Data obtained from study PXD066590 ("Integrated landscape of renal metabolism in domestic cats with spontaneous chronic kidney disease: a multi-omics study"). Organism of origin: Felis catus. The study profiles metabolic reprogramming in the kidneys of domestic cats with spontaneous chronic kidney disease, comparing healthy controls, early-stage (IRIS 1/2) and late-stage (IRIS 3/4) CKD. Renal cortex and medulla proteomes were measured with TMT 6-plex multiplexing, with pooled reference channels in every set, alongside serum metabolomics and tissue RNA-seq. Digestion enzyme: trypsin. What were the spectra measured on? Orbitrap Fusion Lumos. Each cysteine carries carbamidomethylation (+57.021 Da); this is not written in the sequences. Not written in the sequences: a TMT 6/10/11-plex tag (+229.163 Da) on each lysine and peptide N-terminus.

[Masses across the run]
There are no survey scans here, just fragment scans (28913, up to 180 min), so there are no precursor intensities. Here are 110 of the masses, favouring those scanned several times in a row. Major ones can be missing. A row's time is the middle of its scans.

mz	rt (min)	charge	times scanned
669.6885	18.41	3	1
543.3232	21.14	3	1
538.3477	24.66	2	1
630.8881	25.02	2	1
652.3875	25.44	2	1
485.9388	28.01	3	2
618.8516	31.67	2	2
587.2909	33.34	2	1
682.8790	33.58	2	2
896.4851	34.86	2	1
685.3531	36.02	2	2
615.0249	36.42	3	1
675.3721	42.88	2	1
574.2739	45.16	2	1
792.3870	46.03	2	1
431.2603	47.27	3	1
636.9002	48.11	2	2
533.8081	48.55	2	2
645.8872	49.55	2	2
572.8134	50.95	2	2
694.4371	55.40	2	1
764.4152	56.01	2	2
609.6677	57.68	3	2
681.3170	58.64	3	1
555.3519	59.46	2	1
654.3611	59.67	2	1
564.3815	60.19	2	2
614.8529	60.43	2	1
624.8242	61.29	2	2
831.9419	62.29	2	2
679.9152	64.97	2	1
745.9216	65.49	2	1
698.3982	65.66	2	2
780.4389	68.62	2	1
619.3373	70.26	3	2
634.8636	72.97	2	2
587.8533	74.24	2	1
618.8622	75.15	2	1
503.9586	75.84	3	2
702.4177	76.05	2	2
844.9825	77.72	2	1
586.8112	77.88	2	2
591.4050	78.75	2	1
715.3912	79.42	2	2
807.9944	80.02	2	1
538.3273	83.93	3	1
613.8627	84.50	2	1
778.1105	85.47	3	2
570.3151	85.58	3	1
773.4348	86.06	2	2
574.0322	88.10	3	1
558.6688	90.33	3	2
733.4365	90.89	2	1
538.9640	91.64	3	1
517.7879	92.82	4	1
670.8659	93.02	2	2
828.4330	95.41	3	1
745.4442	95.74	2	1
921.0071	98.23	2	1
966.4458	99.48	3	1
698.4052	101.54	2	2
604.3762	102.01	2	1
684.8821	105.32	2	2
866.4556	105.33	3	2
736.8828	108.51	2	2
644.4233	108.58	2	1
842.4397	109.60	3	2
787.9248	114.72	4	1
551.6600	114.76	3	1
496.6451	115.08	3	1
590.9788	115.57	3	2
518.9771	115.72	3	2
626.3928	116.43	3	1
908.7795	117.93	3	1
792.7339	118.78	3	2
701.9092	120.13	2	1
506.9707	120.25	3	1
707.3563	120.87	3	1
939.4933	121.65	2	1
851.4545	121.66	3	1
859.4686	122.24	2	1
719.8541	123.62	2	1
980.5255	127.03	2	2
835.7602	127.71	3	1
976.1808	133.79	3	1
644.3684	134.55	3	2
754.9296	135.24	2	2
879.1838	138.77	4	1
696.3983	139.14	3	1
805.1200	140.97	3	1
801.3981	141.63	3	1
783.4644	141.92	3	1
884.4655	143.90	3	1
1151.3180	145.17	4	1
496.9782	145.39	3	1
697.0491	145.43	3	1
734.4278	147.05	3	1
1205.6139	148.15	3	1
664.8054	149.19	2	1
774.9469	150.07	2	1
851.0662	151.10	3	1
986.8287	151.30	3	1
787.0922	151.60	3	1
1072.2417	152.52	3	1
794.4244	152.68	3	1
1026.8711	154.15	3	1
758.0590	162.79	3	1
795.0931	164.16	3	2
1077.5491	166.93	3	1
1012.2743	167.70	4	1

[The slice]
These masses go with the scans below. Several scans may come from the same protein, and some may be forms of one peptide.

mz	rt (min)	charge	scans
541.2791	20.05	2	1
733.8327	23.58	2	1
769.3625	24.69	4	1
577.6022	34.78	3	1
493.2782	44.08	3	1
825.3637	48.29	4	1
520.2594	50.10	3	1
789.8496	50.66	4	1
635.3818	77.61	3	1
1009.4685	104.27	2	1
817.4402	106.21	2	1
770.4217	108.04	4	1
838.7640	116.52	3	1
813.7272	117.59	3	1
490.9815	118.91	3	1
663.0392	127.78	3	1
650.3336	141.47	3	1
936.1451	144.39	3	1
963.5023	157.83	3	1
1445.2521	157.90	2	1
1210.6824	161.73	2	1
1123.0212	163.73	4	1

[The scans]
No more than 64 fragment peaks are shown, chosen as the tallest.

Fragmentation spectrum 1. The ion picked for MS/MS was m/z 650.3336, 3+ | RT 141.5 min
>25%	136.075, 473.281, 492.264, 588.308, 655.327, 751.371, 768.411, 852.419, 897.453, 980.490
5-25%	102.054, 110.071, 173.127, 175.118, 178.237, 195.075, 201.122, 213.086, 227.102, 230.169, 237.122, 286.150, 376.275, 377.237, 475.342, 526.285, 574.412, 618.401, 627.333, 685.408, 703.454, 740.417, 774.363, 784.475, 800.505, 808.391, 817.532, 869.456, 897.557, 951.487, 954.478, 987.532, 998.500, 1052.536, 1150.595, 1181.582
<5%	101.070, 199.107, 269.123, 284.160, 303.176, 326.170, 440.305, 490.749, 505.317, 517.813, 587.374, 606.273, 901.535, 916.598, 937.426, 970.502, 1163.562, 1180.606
Peak assignments:
101.070: imm. Q
102.054: imm. E
136.075: imm. Y
173.127: int(TV-CO)
175.118: y1+
201.122: int(TV)
230.169: cleaved tag
286.150: y2-NH3+
303.176: y2+
377.237: b1+
473.281: y4+
492.264: b2+
588.308: y5+
627.333: a3+
655.327: b3+
740.417: a4+
751.371: y6+
768.411: b4+
852.419: y7+
869.456: a5+
897.453: b5+
951.487: y8+
970.502: a6+
980.490: b6-H2O+
998.500: b6+
1052.536: y9+
1163.562: y10-H2O+
1180.606: b8-H2O+
1181.582: y10+
Leading candidate: FDYIETVTYDGIQR
Est. probability: 99%
Close rivals: -
Likely also present: CESPAYLPWLEK/3 at m/z 651.02, with y1+ 376.275, y2+ 505.317, b3+ 606.273, y3+ 618.401, b5+ 774.363, y5+ 901.535, b6+ 937.426

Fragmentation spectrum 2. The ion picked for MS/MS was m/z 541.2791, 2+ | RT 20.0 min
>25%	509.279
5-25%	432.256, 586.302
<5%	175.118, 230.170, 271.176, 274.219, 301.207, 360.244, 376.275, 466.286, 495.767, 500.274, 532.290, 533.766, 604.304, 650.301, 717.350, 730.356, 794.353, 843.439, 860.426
Peak assignments:
175.118: y1+
230.170: cleaved tag
271.176: y2-NH3+
301.207: b1+
360.244: a2+
432.256: y4+
509.279: precursor-CH4SO++
586.302: b4-CH4SO+
650.301: b4+
717.350: y7-CH4SO+
730.356: b6-CH4SO+
794.353: b6+
843.439: b7-CH4SO+
Leading candidate: ASM(ox)DGSLR
Est. probability: 90%
Close rivals: -

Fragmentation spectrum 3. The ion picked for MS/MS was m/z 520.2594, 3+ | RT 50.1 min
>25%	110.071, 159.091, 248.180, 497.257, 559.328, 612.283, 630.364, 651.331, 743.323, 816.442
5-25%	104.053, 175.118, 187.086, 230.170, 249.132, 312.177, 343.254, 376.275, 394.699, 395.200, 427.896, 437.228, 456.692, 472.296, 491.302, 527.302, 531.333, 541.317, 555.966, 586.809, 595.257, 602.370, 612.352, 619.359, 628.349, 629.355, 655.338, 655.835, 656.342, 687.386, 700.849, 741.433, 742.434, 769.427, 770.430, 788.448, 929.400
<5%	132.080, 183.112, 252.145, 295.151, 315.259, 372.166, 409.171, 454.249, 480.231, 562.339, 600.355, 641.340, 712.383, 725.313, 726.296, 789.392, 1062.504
Peak assignments:
104.053: imm. M
110.071: imm. H
159.091: imm. W
175.118: y1+
230.170: cleaved tag
249.132: y4++
295.151: y2-NH3+
312.177: y2+
315.259: a1+
343.254: b1+
372.166: y6++
456.692: y7-NH3++
472.296: b2+
480.231: y4-NH3+
497.257: y4+
531.333: a3+
541.317: b3-H2O+
559.328: b3+
595.257: y5-NH3+
602.370: a4+
612.283: y5+
612.352: b4-H2O+
630.364: b4+
725.313: y6-H2O+
726.296: y6-NH3+
743.323: y6+
788.448: a5+
816.442: b5+
929.400: y7+
1062.504: b7+
Leading candidate: IESAWMDGQHR
Est. probability: 99%
Close rivals: -

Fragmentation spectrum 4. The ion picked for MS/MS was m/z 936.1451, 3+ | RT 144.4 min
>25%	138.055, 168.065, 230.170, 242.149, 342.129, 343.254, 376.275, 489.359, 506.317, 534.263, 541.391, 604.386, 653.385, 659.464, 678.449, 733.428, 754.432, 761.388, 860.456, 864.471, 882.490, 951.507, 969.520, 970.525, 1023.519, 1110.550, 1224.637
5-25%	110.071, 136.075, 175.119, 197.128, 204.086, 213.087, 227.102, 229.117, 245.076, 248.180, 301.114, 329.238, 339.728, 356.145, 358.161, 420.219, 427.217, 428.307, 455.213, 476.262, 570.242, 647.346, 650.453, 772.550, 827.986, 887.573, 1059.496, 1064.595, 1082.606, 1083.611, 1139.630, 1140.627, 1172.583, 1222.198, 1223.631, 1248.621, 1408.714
Peak assignments:
136.075: imm. Y
175.119: y1+
230.170: cleaved tag
301.114: int(N(deam)GQ)
343.254: b1+
420.219: y4+
506.317: b2+
534.263: y5+
647.346: y6+
653.385: b3+
754.432: b4+
761.388: y7+
860.456: y8+
882.490: b5+
951.507: b6-H2O+
969.520: b6+
970.525: b6+ M+1
1023.519: y9+
1064.595: b7-H2O+
1082.606: b7+
1083.611: b7+ M+1
1110.550: y10+
1139.630: b8+
1140.627: b8+ M+1
1223.631: y11+
1408.714: y13+
Leading candidate: IYFTQSLGSGN(deam)GQISYVNLNSGTR
Est. probability: 90%
Close rivals: -

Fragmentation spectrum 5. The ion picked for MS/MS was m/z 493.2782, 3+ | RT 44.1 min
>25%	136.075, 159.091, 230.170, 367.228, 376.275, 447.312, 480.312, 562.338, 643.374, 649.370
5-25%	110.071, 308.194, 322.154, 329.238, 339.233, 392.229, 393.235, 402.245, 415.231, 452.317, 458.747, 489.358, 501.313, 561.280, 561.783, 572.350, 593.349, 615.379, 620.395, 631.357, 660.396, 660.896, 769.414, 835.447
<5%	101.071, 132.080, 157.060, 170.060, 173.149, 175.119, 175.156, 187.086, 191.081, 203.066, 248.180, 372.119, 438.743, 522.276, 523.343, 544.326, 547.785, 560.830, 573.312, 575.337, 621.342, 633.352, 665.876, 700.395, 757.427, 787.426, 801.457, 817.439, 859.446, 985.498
Peak assignments:
110.071: imm. H
136.075: imm. Y
159.091: imm. W
203.066: int(SD)
230.170: cleaved tag
339.233: a1+
367.228: b1+
376.275: y1+
415.231: b4++
447.312: y2+
452.317: a2+
458.747: b5++
480.312: b2+
544.326: y3-H2O+
547.785: y7-NH3++
562.338: y3+
615.379: a3+
631.357: y4-H2O+
643.374: b3+
649.370: y4+
817.439: y5-H2O+
835.447: y5+
Leading candidate: HIYWSDAK
Est. probability: 99%
Close rivals: -

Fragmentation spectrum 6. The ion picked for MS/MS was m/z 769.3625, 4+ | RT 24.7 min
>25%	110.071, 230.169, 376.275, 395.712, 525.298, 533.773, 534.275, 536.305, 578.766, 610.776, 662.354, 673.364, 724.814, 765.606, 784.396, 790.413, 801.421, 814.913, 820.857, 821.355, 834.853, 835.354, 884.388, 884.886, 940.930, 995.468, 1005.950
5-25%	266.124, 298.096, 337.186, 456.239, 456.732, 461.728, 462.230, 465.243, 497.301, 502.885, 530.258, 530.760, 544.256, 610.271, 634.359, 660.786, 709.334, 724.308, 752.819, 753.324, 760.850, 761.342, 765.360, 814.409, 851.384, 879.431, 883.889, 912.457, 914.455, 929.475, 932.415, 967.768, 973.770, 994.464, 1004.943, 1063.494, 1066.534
Peak assignments:
110.071: imm. H
230.169: cleaved tag
266.124: int(HQ)
298.096: int(CH)
337.186: y3++
376.275: y1+
395.712: b5++
456.732: y5-NH3++
465.243: y5++
497.301: a3+
525.298: b3+
533.773: y6++
534.275: y6++ M+1
536.305: y2+
544.256: b7++
634.359: a4+
662.354: b4+
673.364: y3+
724.308: b10++
752.819: b11++
753.324: b11++ M+1
784.396: y4-NH3+
790.413: b5+
801.421: y4+
814.409: y11++
814.913: y11++ M+1
883.889: b13++
884.388: b13++ M+1
884.886: b13++ M+2
912.457: y5-NH3+
914.455: y13++
929.475: y5+
994.464: y14++
1004.943: b15++
1066.534: y6+
Leading candidate: TGHHQCHCAEGYVLEHQQHCK
Est. probability: 99%
Close rivals: -

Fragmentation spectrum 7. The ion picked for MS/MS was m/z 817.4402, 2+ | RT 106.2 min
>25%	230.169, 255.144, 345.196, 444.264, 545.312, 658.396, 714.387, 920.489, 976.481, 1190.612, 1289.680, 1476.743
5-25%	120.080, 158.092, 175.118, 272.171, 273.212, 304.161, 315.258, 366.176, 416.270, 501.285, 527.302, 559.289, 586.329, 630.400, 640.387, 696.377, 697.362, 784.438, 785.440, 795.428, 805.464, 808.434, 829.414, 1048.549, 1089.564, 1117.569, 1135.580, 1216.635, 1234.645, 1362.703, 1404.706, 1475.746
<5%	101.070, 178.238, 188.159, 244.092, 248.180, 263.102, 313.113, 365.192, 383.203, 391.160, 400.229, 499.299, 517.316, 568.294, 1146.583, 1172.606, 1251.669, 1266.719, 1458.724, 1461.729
Peak assignments:
101.070: imm. Q
120.080: imm. F
158.092: y1-NH3+
175.118: y1+
230.169: cleaved tag
244.092: int(DQ)
255.144: y2-NH3+
263.102: int(FD)
272.171: y2+
345.196: b1+
383.203: y3-NH3+
391.160: int(FDQ)
400.229: y3+
416.270: a2+
444.264: b2+
499.299: y4+
517.316: a3+
527.302: b3-H2O+
545.312: b3+
586.329: y5+
630.400: a4+
640.387: b4-H2O+
658.396: b4+
696.377: y6-H2O+
697.362: y6-NH3+
714.387: y6+
805.464: b5+
808.434: precursor-H2O++
829.414: y7+
920.489: b6+
976.481: y8+
1048.549: b7+
1089.564: y9+
1117.569: b8-H2O+
1135.580: b8+
1172.606: y10-H2O+
1190.612: y10+
1216.635: b9-H2O+
1234.645: b9+
1289.680: y11+
1362.703: b10+
Leading candidate: DVTIFDQSVQPR
Est. probability: 99%
Close rivals: -

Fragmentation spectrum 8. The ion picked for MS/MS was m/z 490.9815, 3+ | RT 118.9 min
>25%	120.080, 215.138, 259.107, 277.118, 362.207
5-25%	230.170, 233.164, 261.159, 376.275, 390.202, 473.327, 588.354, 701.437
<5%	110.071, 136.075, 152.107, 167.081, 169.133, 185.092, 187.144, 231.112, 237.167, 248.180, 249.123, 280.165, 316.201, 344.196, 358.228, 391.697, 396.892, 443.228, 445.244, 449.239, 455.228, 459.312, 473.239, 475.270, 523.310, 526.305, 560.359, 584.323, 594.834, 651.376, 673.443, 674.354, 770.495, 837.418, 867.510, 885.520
Peak assignments:
230.170: cleaved tag
237.167: y2++
376.275: y1+
473.327: y2+
475.270: b3+
560.359: a4+
588.354: b4+
673.443: y4+
701.437: b5+
770.495: y5+
867.510: b7-H2O+
885.520: b7+
Leading candidate: TGSLLPSLPK
Est. probability: 90%
Close rivals: -

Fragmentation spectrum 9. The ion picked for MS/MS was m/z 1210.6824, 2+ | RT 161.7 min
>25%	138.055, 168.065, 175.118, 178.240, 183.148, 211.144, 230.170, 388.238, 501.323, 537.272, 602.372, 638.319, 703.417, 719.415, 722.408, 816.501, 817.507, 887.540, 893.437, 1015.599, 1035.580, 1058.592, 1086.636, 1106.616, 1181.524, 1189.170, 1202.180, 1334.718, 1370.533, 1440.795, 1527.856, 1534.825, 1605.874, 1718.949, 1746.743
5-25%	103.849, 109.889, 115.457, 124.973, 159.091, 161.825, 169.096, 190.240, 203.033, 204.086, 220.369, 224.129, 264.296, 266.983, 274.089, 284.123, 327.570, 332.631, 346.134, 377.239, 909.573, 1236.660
Peak assignments:
175.118: y1+
230.170: cleaved tag
388.238: b2+
501.323: b3+
602.372: b4+
703.417: b5+
816.501: b6+
817.507: b6+ M+1
887.540: b7+
1015.599: b8+
1035.580: y9+
1086.636: b9+
1106.616: y10+
1202.180: precursor-NH3++
1334.718: y12+
1605.874: b14+
Leading candidate: TGLTTLAQAVEAGYEVTVLVR
Est. probability: 99%
Close rivals: -

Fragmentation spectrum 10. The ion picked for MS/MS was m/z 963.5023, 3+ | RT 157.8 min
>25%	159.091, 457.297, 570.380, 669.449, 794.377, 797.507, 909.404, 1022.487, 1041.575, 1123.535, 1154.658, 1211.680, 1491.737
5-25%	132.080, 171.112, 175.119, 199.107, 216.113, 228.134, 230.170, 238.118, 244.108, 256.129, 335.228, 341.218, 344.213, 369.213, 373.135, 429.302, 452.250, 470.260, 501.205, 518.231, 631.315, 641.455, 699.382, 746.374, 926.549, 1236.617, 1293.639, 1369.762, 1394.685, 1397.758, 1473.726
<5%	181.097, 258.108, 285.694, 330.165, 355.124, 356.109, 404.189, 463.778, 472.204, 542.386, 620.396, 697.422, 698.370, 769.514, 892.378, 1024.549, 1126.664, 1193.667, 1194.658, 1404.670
Peak assignments:
159.091: imm. W
171.112: int(LG)
175.119: y1+
181.097: int(PT-H2O)
199.107: int(PT)
216.113: int(GW-CO)
228.134: int(VQ)
230.170: cleaved tag
238.118: int(PTG-H2O)
244.108: int(GW)
256.129: int(PTG)
258.108: int(QE)
330.165: int(TID)
341.218: int(LVQ)
344.213: b1+
355.124: int(QED-H2O)
369.213: int(PTGL)
373.135: int(QED)
404.189: y3+
429.302: a2+
457.297: b2+
470.260: int(LVQE)
472.204: int(VQED)
501.205: y4-NH3+
518.231: y4+
542.386: a3+
570.380: b3+
631.315: y5+
641.455: a4+
669.449: b4+
746.374: y13++
769.514: a5+
794.377: y6+
797.507: b5+
892.378: y7-NH3+
909.404: y7+
926.549: b6+
1022.487: y8+
1024.549: b7-NH3+
1041.575: b7+
1123.535: y9+
1126.664: a8+
1154.658: b8+
1193.667: b9-H2O+
1194.658: b9-NH3+
1211.680: b9+
1236.617: y10+
1293.639: y11+
1369.762: a10+
1394.685: y12+
1397.758: b10+
1473.726: y13-H2O+
1491.737: y13+
Leading candidate: NILVQEDLGWPTGLTIDYLNNDR
Est. probability: 99%
Close rivals: -

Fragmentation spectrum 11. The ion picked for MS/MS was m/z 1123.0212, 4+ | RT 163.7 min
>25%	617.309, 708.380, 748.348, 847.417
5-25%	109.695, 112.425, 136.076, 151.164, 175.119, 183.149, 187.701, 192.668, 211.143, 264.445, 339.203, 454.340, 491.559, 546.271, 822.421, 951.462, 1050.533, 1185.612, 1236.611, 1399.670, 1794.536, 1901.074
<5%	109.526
Peak assignments:
136.076: imm. Y
175.119: y1+
183.149: int(PI-CO)
211.143: int(PI)
339.203: int(PIAG)
546.271: b3+
617.309: b4+
708.380: y6+
748.348: b5+
822.421: y7+
847.417: b6+
951.462: y8+
1050.533: y9+
1185.612: b10+
1236.611: y10+
1399.670: y11+
Leading candidate: SNDAMVPIAGIMN(deam)GYDVEFDDSEQFIYWVENPGEIHR picked at isotope +1
Est. probability: 85%
Close rivals: -

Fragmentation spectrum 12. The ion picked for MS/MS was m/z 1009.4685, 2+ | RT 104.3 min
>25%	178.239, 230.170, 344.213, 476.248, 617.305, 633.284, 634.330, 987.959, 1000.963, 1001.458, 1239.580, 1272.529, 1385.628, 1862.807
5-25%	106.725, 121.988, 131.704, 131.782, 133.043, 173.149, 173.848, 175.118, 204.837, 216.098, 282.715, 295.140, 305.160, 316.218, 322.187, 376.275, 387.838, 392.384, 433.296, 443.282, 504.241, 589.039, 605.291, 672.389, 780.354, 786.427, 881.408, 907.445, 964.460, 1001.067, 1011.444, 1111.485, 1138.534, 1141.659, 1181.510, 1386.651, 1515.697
Peak assignments:
133.043: imm. C(cam)
175.118: y1+
216.098: int(SQ)
230.170: cleaved tag
305.160: y2-NH3+
316.218: a1+
322.187: y2+
344.213: b1+
476.248: a2+
504.241: b2+
605.291: a3+
617.305: y5-NH3+
633.284: b3+
634.330: y5+
780.354: b4+
881.408: b5+
907.445: y7+
1000.963: precursor-NH3++
1001.458: precursor-NH3++ M+1
1111.485: b7+
Leading candidate: NCEFTETCLPSQFR
Est. probability: 99%
Close rivals: -

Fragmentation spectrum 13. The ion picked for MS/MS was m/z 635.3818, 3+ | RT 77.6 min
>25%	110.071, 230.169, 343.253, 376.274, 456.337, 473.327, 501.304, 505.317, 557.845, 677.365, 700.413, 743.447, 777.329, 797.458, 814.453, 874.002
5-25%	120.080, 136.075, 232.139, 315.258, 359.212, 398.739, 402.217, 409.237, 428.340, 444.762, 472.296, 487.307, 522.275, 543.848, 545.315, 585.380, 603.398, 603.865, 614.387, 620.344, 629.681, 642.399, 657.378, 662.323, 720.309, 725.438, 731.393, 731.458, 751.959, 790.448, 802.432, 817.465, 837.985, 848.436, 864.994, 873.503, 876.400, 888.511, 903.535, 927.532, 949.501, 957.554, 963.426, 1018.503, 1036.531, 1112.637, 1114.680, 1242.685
Peak assignments:
230.169: cleaved tag
376.274: y1+
402.217: b2+
444.762: b4++
487.307: y2-H2O+
501.304: b5++
505.317: y2+
557.845: b6++
614.387: b7++
620.344: y3+
677.365: y4+
700.413: b9++
743.447: y9-NH3++
751.959: y9++
790.448: y5+
888.511: b4+
903.535: y6+
1114.680: b6+
Leading candidate: GDKELLIGN(deam)EK
Est. probability: 99%
Close rivals: -

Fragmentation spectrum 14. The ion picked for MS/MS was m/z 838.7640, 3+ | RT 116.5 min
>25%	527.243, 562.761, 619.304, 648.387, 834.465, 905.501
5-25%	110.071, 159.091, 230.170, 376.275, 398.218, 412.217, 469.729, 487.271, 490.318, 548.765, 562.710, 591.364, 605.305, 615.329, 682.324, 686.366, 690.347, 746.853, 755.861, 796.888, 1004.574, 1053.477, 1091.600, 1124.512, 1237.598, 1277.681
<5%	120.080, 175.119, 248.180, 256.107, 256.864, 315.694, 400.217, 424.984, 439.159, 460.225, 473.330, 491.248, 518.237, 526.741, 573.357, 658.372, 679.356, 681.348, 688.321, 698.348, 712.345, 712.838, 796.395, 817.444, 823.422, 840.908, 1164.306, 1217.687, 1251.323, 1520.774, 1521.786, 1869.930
Peak assignments:
110.071: imm. H
159.091: imm. W
230.170: cleaved tag
315.694: y4-H2O++
376.275: y1+
412.217: b5++
439.159: int(AHDD)
469.729: b6++
487.271: b2+
490.318: y2+
518.237: b7-H2O++
527.243: b7++
562.761: b8++
573.357: y3-H2O+
591.364: y3+
615.329: b3+
619.304: b9++
648.387: y4+
658.372: a4+
686.366: b4+
712.345: b10++
746.853: b11-H2O++
755.861: b11++
796.395: b12-H2O++
817.444: y5-NH3+
823.422: b5+
834.465: y5+
840.908: b13++
905.501: y6+
1004.574: y7+
1053.477: b7+
1091.600: y8+
1124.512: b8+
1237.598: b9+
1277.681: y9+
Leading candidate: QEQAHDDAIWSVAWGTNK
Est. probability: 99%
Close rivals: -

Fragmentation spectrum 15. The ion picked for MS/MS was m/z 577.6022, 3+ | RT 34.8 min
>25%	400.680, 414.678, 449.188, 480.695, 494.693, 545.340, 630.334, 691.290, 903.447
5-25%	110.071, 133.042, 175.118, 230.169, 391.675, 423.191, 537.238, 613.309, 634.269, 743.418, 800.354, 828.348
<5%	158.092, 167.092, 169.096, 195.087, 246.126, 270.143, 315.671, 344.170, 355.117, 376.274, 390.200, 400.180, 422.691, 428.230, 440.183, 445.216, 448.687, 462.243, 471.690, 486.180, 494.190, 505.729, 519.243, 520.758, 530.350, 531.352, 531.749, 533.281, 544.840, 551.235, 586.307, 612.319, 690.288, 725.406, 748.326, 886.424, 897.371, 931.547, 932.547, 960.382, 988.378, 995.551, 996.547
Peak assignments:
110.071: imm. H
133.042: imm. C(cam)
158.092: y1-NH3+
167.092: int(GH-CO)
169.096: int(PA)
175.118: y1+
195.087: int(GH)
230.169: cleaved tag
270.143: int(PAT)
315.671: y5++
344.170: y2-NH3+
355.117: int(GHC)
390.200: b1+
414.678: b5++
445.216: y3-NH3+
462.243: y3+
494.693: b6++
519.243: b2+
520.758: y8++
533.281: y4+
551.235: b7++
612.319: y5-H2O+
613.309: y5-NH3+
630.334: y5+
634.269: b3+
691.290: b4+
725.406: y6-H2O+
743.418: y6+
800.354: a5+
828.348: b5+
886.424: y7-NH3+
903.447: y7+
960.382: a6+
988.378: b6+
Leading candidate: CEDGHCIPATWR
Est. probability: 99%
Close rivals: -

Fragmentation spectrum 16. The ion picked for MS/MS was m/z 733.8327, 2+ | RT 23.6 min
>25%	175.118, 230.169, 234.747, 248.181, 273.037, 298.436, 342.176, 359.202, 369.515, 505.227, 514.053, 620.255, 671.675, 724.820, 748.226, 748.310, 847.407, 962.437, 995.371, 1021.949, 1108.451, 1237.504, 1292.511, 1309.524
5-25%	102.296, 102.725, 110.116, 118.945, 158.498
Peak assignments:
175.118: y1+
230.169: cleaved tag
342.176: y3-NH3+
359.202: y3+
505.227: b2+
620.255: b3+
724.820: precursor-H2O++
748.310: b4+
847.407: y7+
962.437: y8+
995.371: b6+
1108.451: b7+
Leading candidate: CDDQSCIPSR
Est. probability: 99%
Close rivals: -

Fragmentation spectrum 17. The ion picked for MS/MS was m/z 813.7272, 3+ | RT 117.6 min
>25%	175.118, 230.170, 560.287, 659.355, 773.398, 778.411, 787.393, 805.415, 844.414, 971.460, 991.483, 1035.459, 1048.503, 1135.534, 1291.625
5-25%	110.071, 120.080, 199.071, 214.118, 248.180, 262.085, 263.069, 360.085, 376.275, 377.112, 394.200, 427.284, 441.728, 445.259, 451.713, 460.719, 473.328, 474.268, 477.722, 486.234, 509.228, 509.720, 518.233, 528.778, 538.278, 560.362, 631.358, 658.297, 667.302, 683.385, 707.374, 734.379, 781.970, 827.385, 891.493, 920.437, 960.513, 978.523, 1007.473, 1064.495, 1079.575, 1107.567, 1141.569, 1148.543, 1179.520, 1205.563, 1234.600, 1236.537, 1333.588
Peak assignments:
120.080: imm. F
175.118: y1+
214.118: int(VN)
230.170: cleaved tag
262.085: int(NM(ox))
263.069: int(M(ox)D)
377.112: int(NM(ox)D)
394.200: y7++
445.259: b3+
474.268: y4+
560.287: b4+
631.358: a5+
659.355: b5+
773.398: b6+
787.393: y7+
827.385: y8-NH3+
844.414: y8+
920.437: b7+
971.460: b8-CH4SO+
991.483: y9+
1035.459: b8+
1048.503: y10+
1135.534: y11+
1141.569: b10-CH4SO+
1148.543: b9+
1205.563: b10+
1234.600: y12+
1291.625: y13+
Leading candidate: SGADVNM(ox)DIGVSGFGPESAIDR
Est. probability: 99%
Close rivals: -

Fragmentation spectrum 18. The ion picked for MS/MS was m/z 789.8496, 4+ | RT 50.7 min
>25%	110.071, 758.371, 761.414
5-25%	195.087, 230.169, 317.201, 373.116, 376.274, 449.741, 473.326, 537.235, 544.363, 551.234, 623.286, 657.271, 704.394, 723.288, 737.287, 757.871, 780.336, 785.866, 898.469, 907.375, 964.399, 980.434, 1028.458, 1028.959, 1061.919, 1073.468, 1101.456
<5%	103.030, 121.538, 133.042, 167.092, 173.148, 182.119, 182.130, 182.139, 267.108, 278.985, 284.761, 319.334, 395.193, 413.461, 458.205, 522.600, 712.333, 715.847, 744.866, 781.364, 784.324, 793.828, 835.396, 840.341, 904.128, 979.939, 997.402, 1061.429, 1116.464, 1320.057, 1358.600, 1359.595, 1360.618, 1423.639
Peak assignments:
110.071: imm. H
133.042: imm. C(cam)
167.092: int(GH-CO)
195.087: int(GH)
230.169: cleaved tag
267.108: int(EH)
317.201: b1+
373.116: int(PDC)
376.274: y1+
449.741: y6++
473.326: y2+
544.363: y3+
551.234: b7++
657.271: b9++
704.394: y4+
712.333: y11++
737.287: b10++
761.414: y5+
785.866: y12++
793.828: b11++
898.469: y6+
907.375: b5+
964.399: b6+
979.939: y15++
980.434: y15++ M+1
1028.458: y16++
1061.429: b16++
1073.468: a7+
1101.456: b7+
Leading candidate: SWECDGHPDCIFGSDEHHGCAPK
Est. probability: 99%
Close rivals: -

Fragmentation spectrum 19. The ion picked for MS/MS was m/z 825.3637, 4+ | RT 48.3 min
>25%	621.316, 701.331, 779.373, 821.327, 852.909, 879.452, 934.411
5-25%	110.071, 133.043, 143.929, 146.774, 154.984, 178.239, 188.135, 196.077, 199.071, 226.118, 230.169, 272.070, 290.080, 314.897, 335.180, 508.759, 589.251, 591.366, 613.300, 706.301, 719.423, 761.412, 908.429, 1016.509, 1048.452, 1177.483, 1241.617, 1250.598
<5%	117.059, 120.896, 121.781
Peak assignments:
110.071: imm. H
133.043: imm. C(cam)
226.118: int(PQ)
230.169: cleaved tag
272.070: int(EC-H2O)
290.080: int(EC)
508.759: y6++
591.366: y3+
621.316: y8++
701.331: y9++
706.301: b4+
719.423: y4+
779.373: y11++
821.327: b5+
852.909: y12++
879.452: y5+
908.429: y13-NH3++
934.411: b6+
1016.509: y6+
1048.452: b7+
1241.617: y8+
Leading candidate: NSCDDINECEQFGVCPQHCQNTK
Est. probability: 99%
Close rivals: -

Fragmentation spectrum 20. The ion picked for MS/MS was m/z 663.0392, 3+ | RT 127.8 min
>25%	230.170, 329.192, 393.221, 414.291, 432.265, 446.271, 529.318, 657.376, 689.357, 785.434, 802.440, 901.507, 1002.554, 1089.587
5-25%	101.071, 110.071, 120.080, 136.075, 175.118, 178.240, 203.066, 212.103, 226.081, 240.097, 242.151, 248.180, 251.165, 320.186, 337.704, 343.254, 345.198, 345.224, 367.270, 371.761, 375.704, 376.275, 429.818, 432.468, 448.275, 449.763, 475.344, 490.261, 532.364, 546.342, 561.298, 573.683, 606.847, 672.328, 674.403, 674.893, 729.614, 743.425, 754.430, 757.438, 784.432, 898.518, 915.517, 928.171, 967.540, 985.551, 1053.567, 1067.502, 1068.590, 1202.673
Peak assignments:
101.071: imm. Q
175.118: y1+
230.170: cleaved tag
242.151: int(QL)
343.254: b1+
345.224: y3+
414.291: b2+
446.271: y4+
529.318: b3+
561.298: y5+
657.376: b4+
672.328: y6-NH3+
689.357: y6+
757.438: a5+
784.432: y7-H2O+
785.434: b5+
802.440: y7+
898.518: b6+
901.507: y8+
967.540: b7-H2O+
985.551: b7+
1002.554: y9+
1068.590: b8-H2O+
1089.587: y10+
1202.673: y11+
Leading candidate: LADQQLSTVIQDTAVR
Est. probability: 99%
Close rivals: -

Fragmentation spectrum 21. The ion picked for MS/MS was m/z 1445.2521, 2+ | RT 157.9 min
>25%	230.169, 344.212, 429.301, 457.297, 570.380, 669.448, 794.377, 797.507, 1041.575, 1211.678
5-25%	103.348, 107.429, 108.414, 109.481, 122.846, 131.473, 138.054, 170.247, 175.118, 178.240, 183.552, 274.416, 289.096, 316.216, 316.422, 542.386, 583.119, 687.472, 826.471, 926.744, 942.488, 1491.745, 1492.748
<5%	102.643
Peak assignments:
175.118: y1+
230.169: cleaved tag
316.216: a1+
344.212: b1+
429.301: a2+
457.297: b2+
542.386: a3+
570.380: b3+
669.448: b4+
794.377: y6+
797.507: b5+
1041.575: b7+
1211.678: b9+
1491.745: y13+
1492.748: y13+ M+1
Leading candidate: NILVQEDLGWPTGLTIDYLNNDR picked at isotope +1
Est. probability: 90%
Close rivals: -

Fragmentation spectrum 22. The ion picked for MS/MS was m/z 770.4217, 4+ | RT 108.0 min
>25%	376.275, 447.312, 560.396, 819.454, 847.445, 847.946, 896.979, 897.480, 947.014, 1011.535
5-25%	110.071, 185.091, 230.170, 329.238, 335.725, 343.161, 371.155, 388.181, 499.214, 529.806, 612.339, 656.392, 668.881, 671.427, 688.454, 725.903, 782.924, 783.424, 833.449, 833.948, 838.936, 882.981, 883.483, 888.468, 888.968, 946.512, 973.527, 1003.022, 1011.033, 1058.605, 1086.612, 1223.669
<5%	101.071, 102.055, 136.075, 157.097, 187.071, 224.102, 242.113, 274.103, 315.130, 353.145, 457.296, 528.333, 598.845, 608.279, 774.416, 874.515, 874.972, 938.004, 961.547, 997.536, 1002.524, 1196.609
Peak assignments:
101.071: imm. Q
102.055: imm. E
110.071: imm. H
136.075: imm. Y
157.097: int(PS-CO)
185.091: int(PS)
187.071: int(GE)
224.102: int(PSG-H2O)
230.170: cleaved tag
242.113: int(PSG)
274.103: int(SGE)
315.130: int(GEQ)
329.238: b1+
343.161: int(NEV)
371.155: int(EPSG)
376.275: y1+
447.312: y2+
457.296: b2+
499.214: int(PSGEQ)
528.333: b3+
529.806: y8++
560.396: y3+
612.339: b9++
656.392: b4+
668.881: b10++
671.427: y4-NH3+
688.454: y4+
725.903: b11++
774.416: b12-NH3++
782.924: b12++
783.424: b12++ M+1
819.454: b5+
838.936: b13-NH3++
847.445: b13++
847.946: b13++ M+1
874.515: y6+
888.468: b14-NH3++
888.968: b14-NH3++ M+1
896.979: b14++
897.480: b14++ M+1
938.004: b15-NH3++
946.512: b15++
947.014: b15++ M+1
961.547: y7+
973.527: b7+
1002.524: b16-NH3++
1003.022: b16-NH3++ M+1
1011.033: b16++
1011.535: b16++ M+1
1058.605: y8+
1086.612: b8+
1223.669: b9+
Leading candidate: VQAQYPGIHINNEVVEPSGEQIAK
Est. probability: 99%
Close rivals: -

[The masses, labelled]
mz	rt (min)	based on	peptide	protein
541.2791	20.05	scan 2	ASM(ox)DGSLR	LRP2
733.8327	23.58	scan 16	CDDQSCIPSR	LRP2
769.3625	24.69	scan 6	TGHHQCHCAEGYVLEHQQHCK	LRP2
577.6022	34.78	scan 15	CEDGHCIPATWR	LRP2
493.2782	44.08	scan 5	HIYWSDAK	LRP2
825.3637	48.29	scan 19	NSCDDINECEQFGVCPQHCQNTK	LRP2
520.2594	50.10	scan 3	IESAWMDGQHR	LRP2
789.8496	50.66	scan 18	SWECDGHPDCIFGSDEHHGCAPK	LRP2
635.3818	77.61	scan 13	GDKELLIGN(deam)EK	FGA
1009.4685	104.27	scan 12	NCEFTETCLPSQFR	LRP2
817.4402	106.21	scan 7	DVTIFDQSVQPR	LRP2
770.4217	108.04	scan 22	VQAQYPGIHINNEVVEPSGEQIAK	HNMT
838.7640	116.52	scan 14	QEQAHDDAIWSVAWGTNK	WDR61
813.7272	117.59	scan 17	SGADVNM(ox)DIGVSGFGPESAIDR	LRP2
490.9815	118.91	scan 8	TGSLLPSLPK	LRP2
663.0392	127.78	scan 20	LADQQLSTVIQDTAVR	ABHD11
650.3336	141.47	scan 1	FDYIETVTYDGIQR	LRP2
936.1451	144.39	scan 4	IYFTQSLGSGN(deam)GQISYVNLNSGTR	LRP2
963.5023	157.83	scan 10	NILVQEDLGWPTGLTIDYLNNDR	LRP2
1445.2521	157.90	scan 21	NILVQEDLGWPTGLTIDYLNNDR picked at isotope +1	LRP2
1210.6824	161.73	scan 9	TGLTTLAQAVEAGYEVTVLVR	BLVRB
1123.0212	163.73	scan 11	SNDAMVPIAGIMN(deam)GYDVEFDDSEQFIYWVENPGEIHR picked at isotope +1	LRP2

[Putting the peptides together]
- Scans 1, 2, 3, 4, 5, 6, 7, 8, 10, 11, 12, 15, 16, 17, 18, 19 and 21: 16 peptides of EGF-like domain-containing protein (LRP2, A0ABI8A380). These scans cover residues 35-46, 366-386, 576-589, 1140-1153, 1245-1267, 1585-1592, 1770-1806, 2326-2337, 2434-2457, 3764-3773, 4001-4023, 4153-4160, 4208-4241, 4448-4457 and 4478-4499 of its 4651 residues.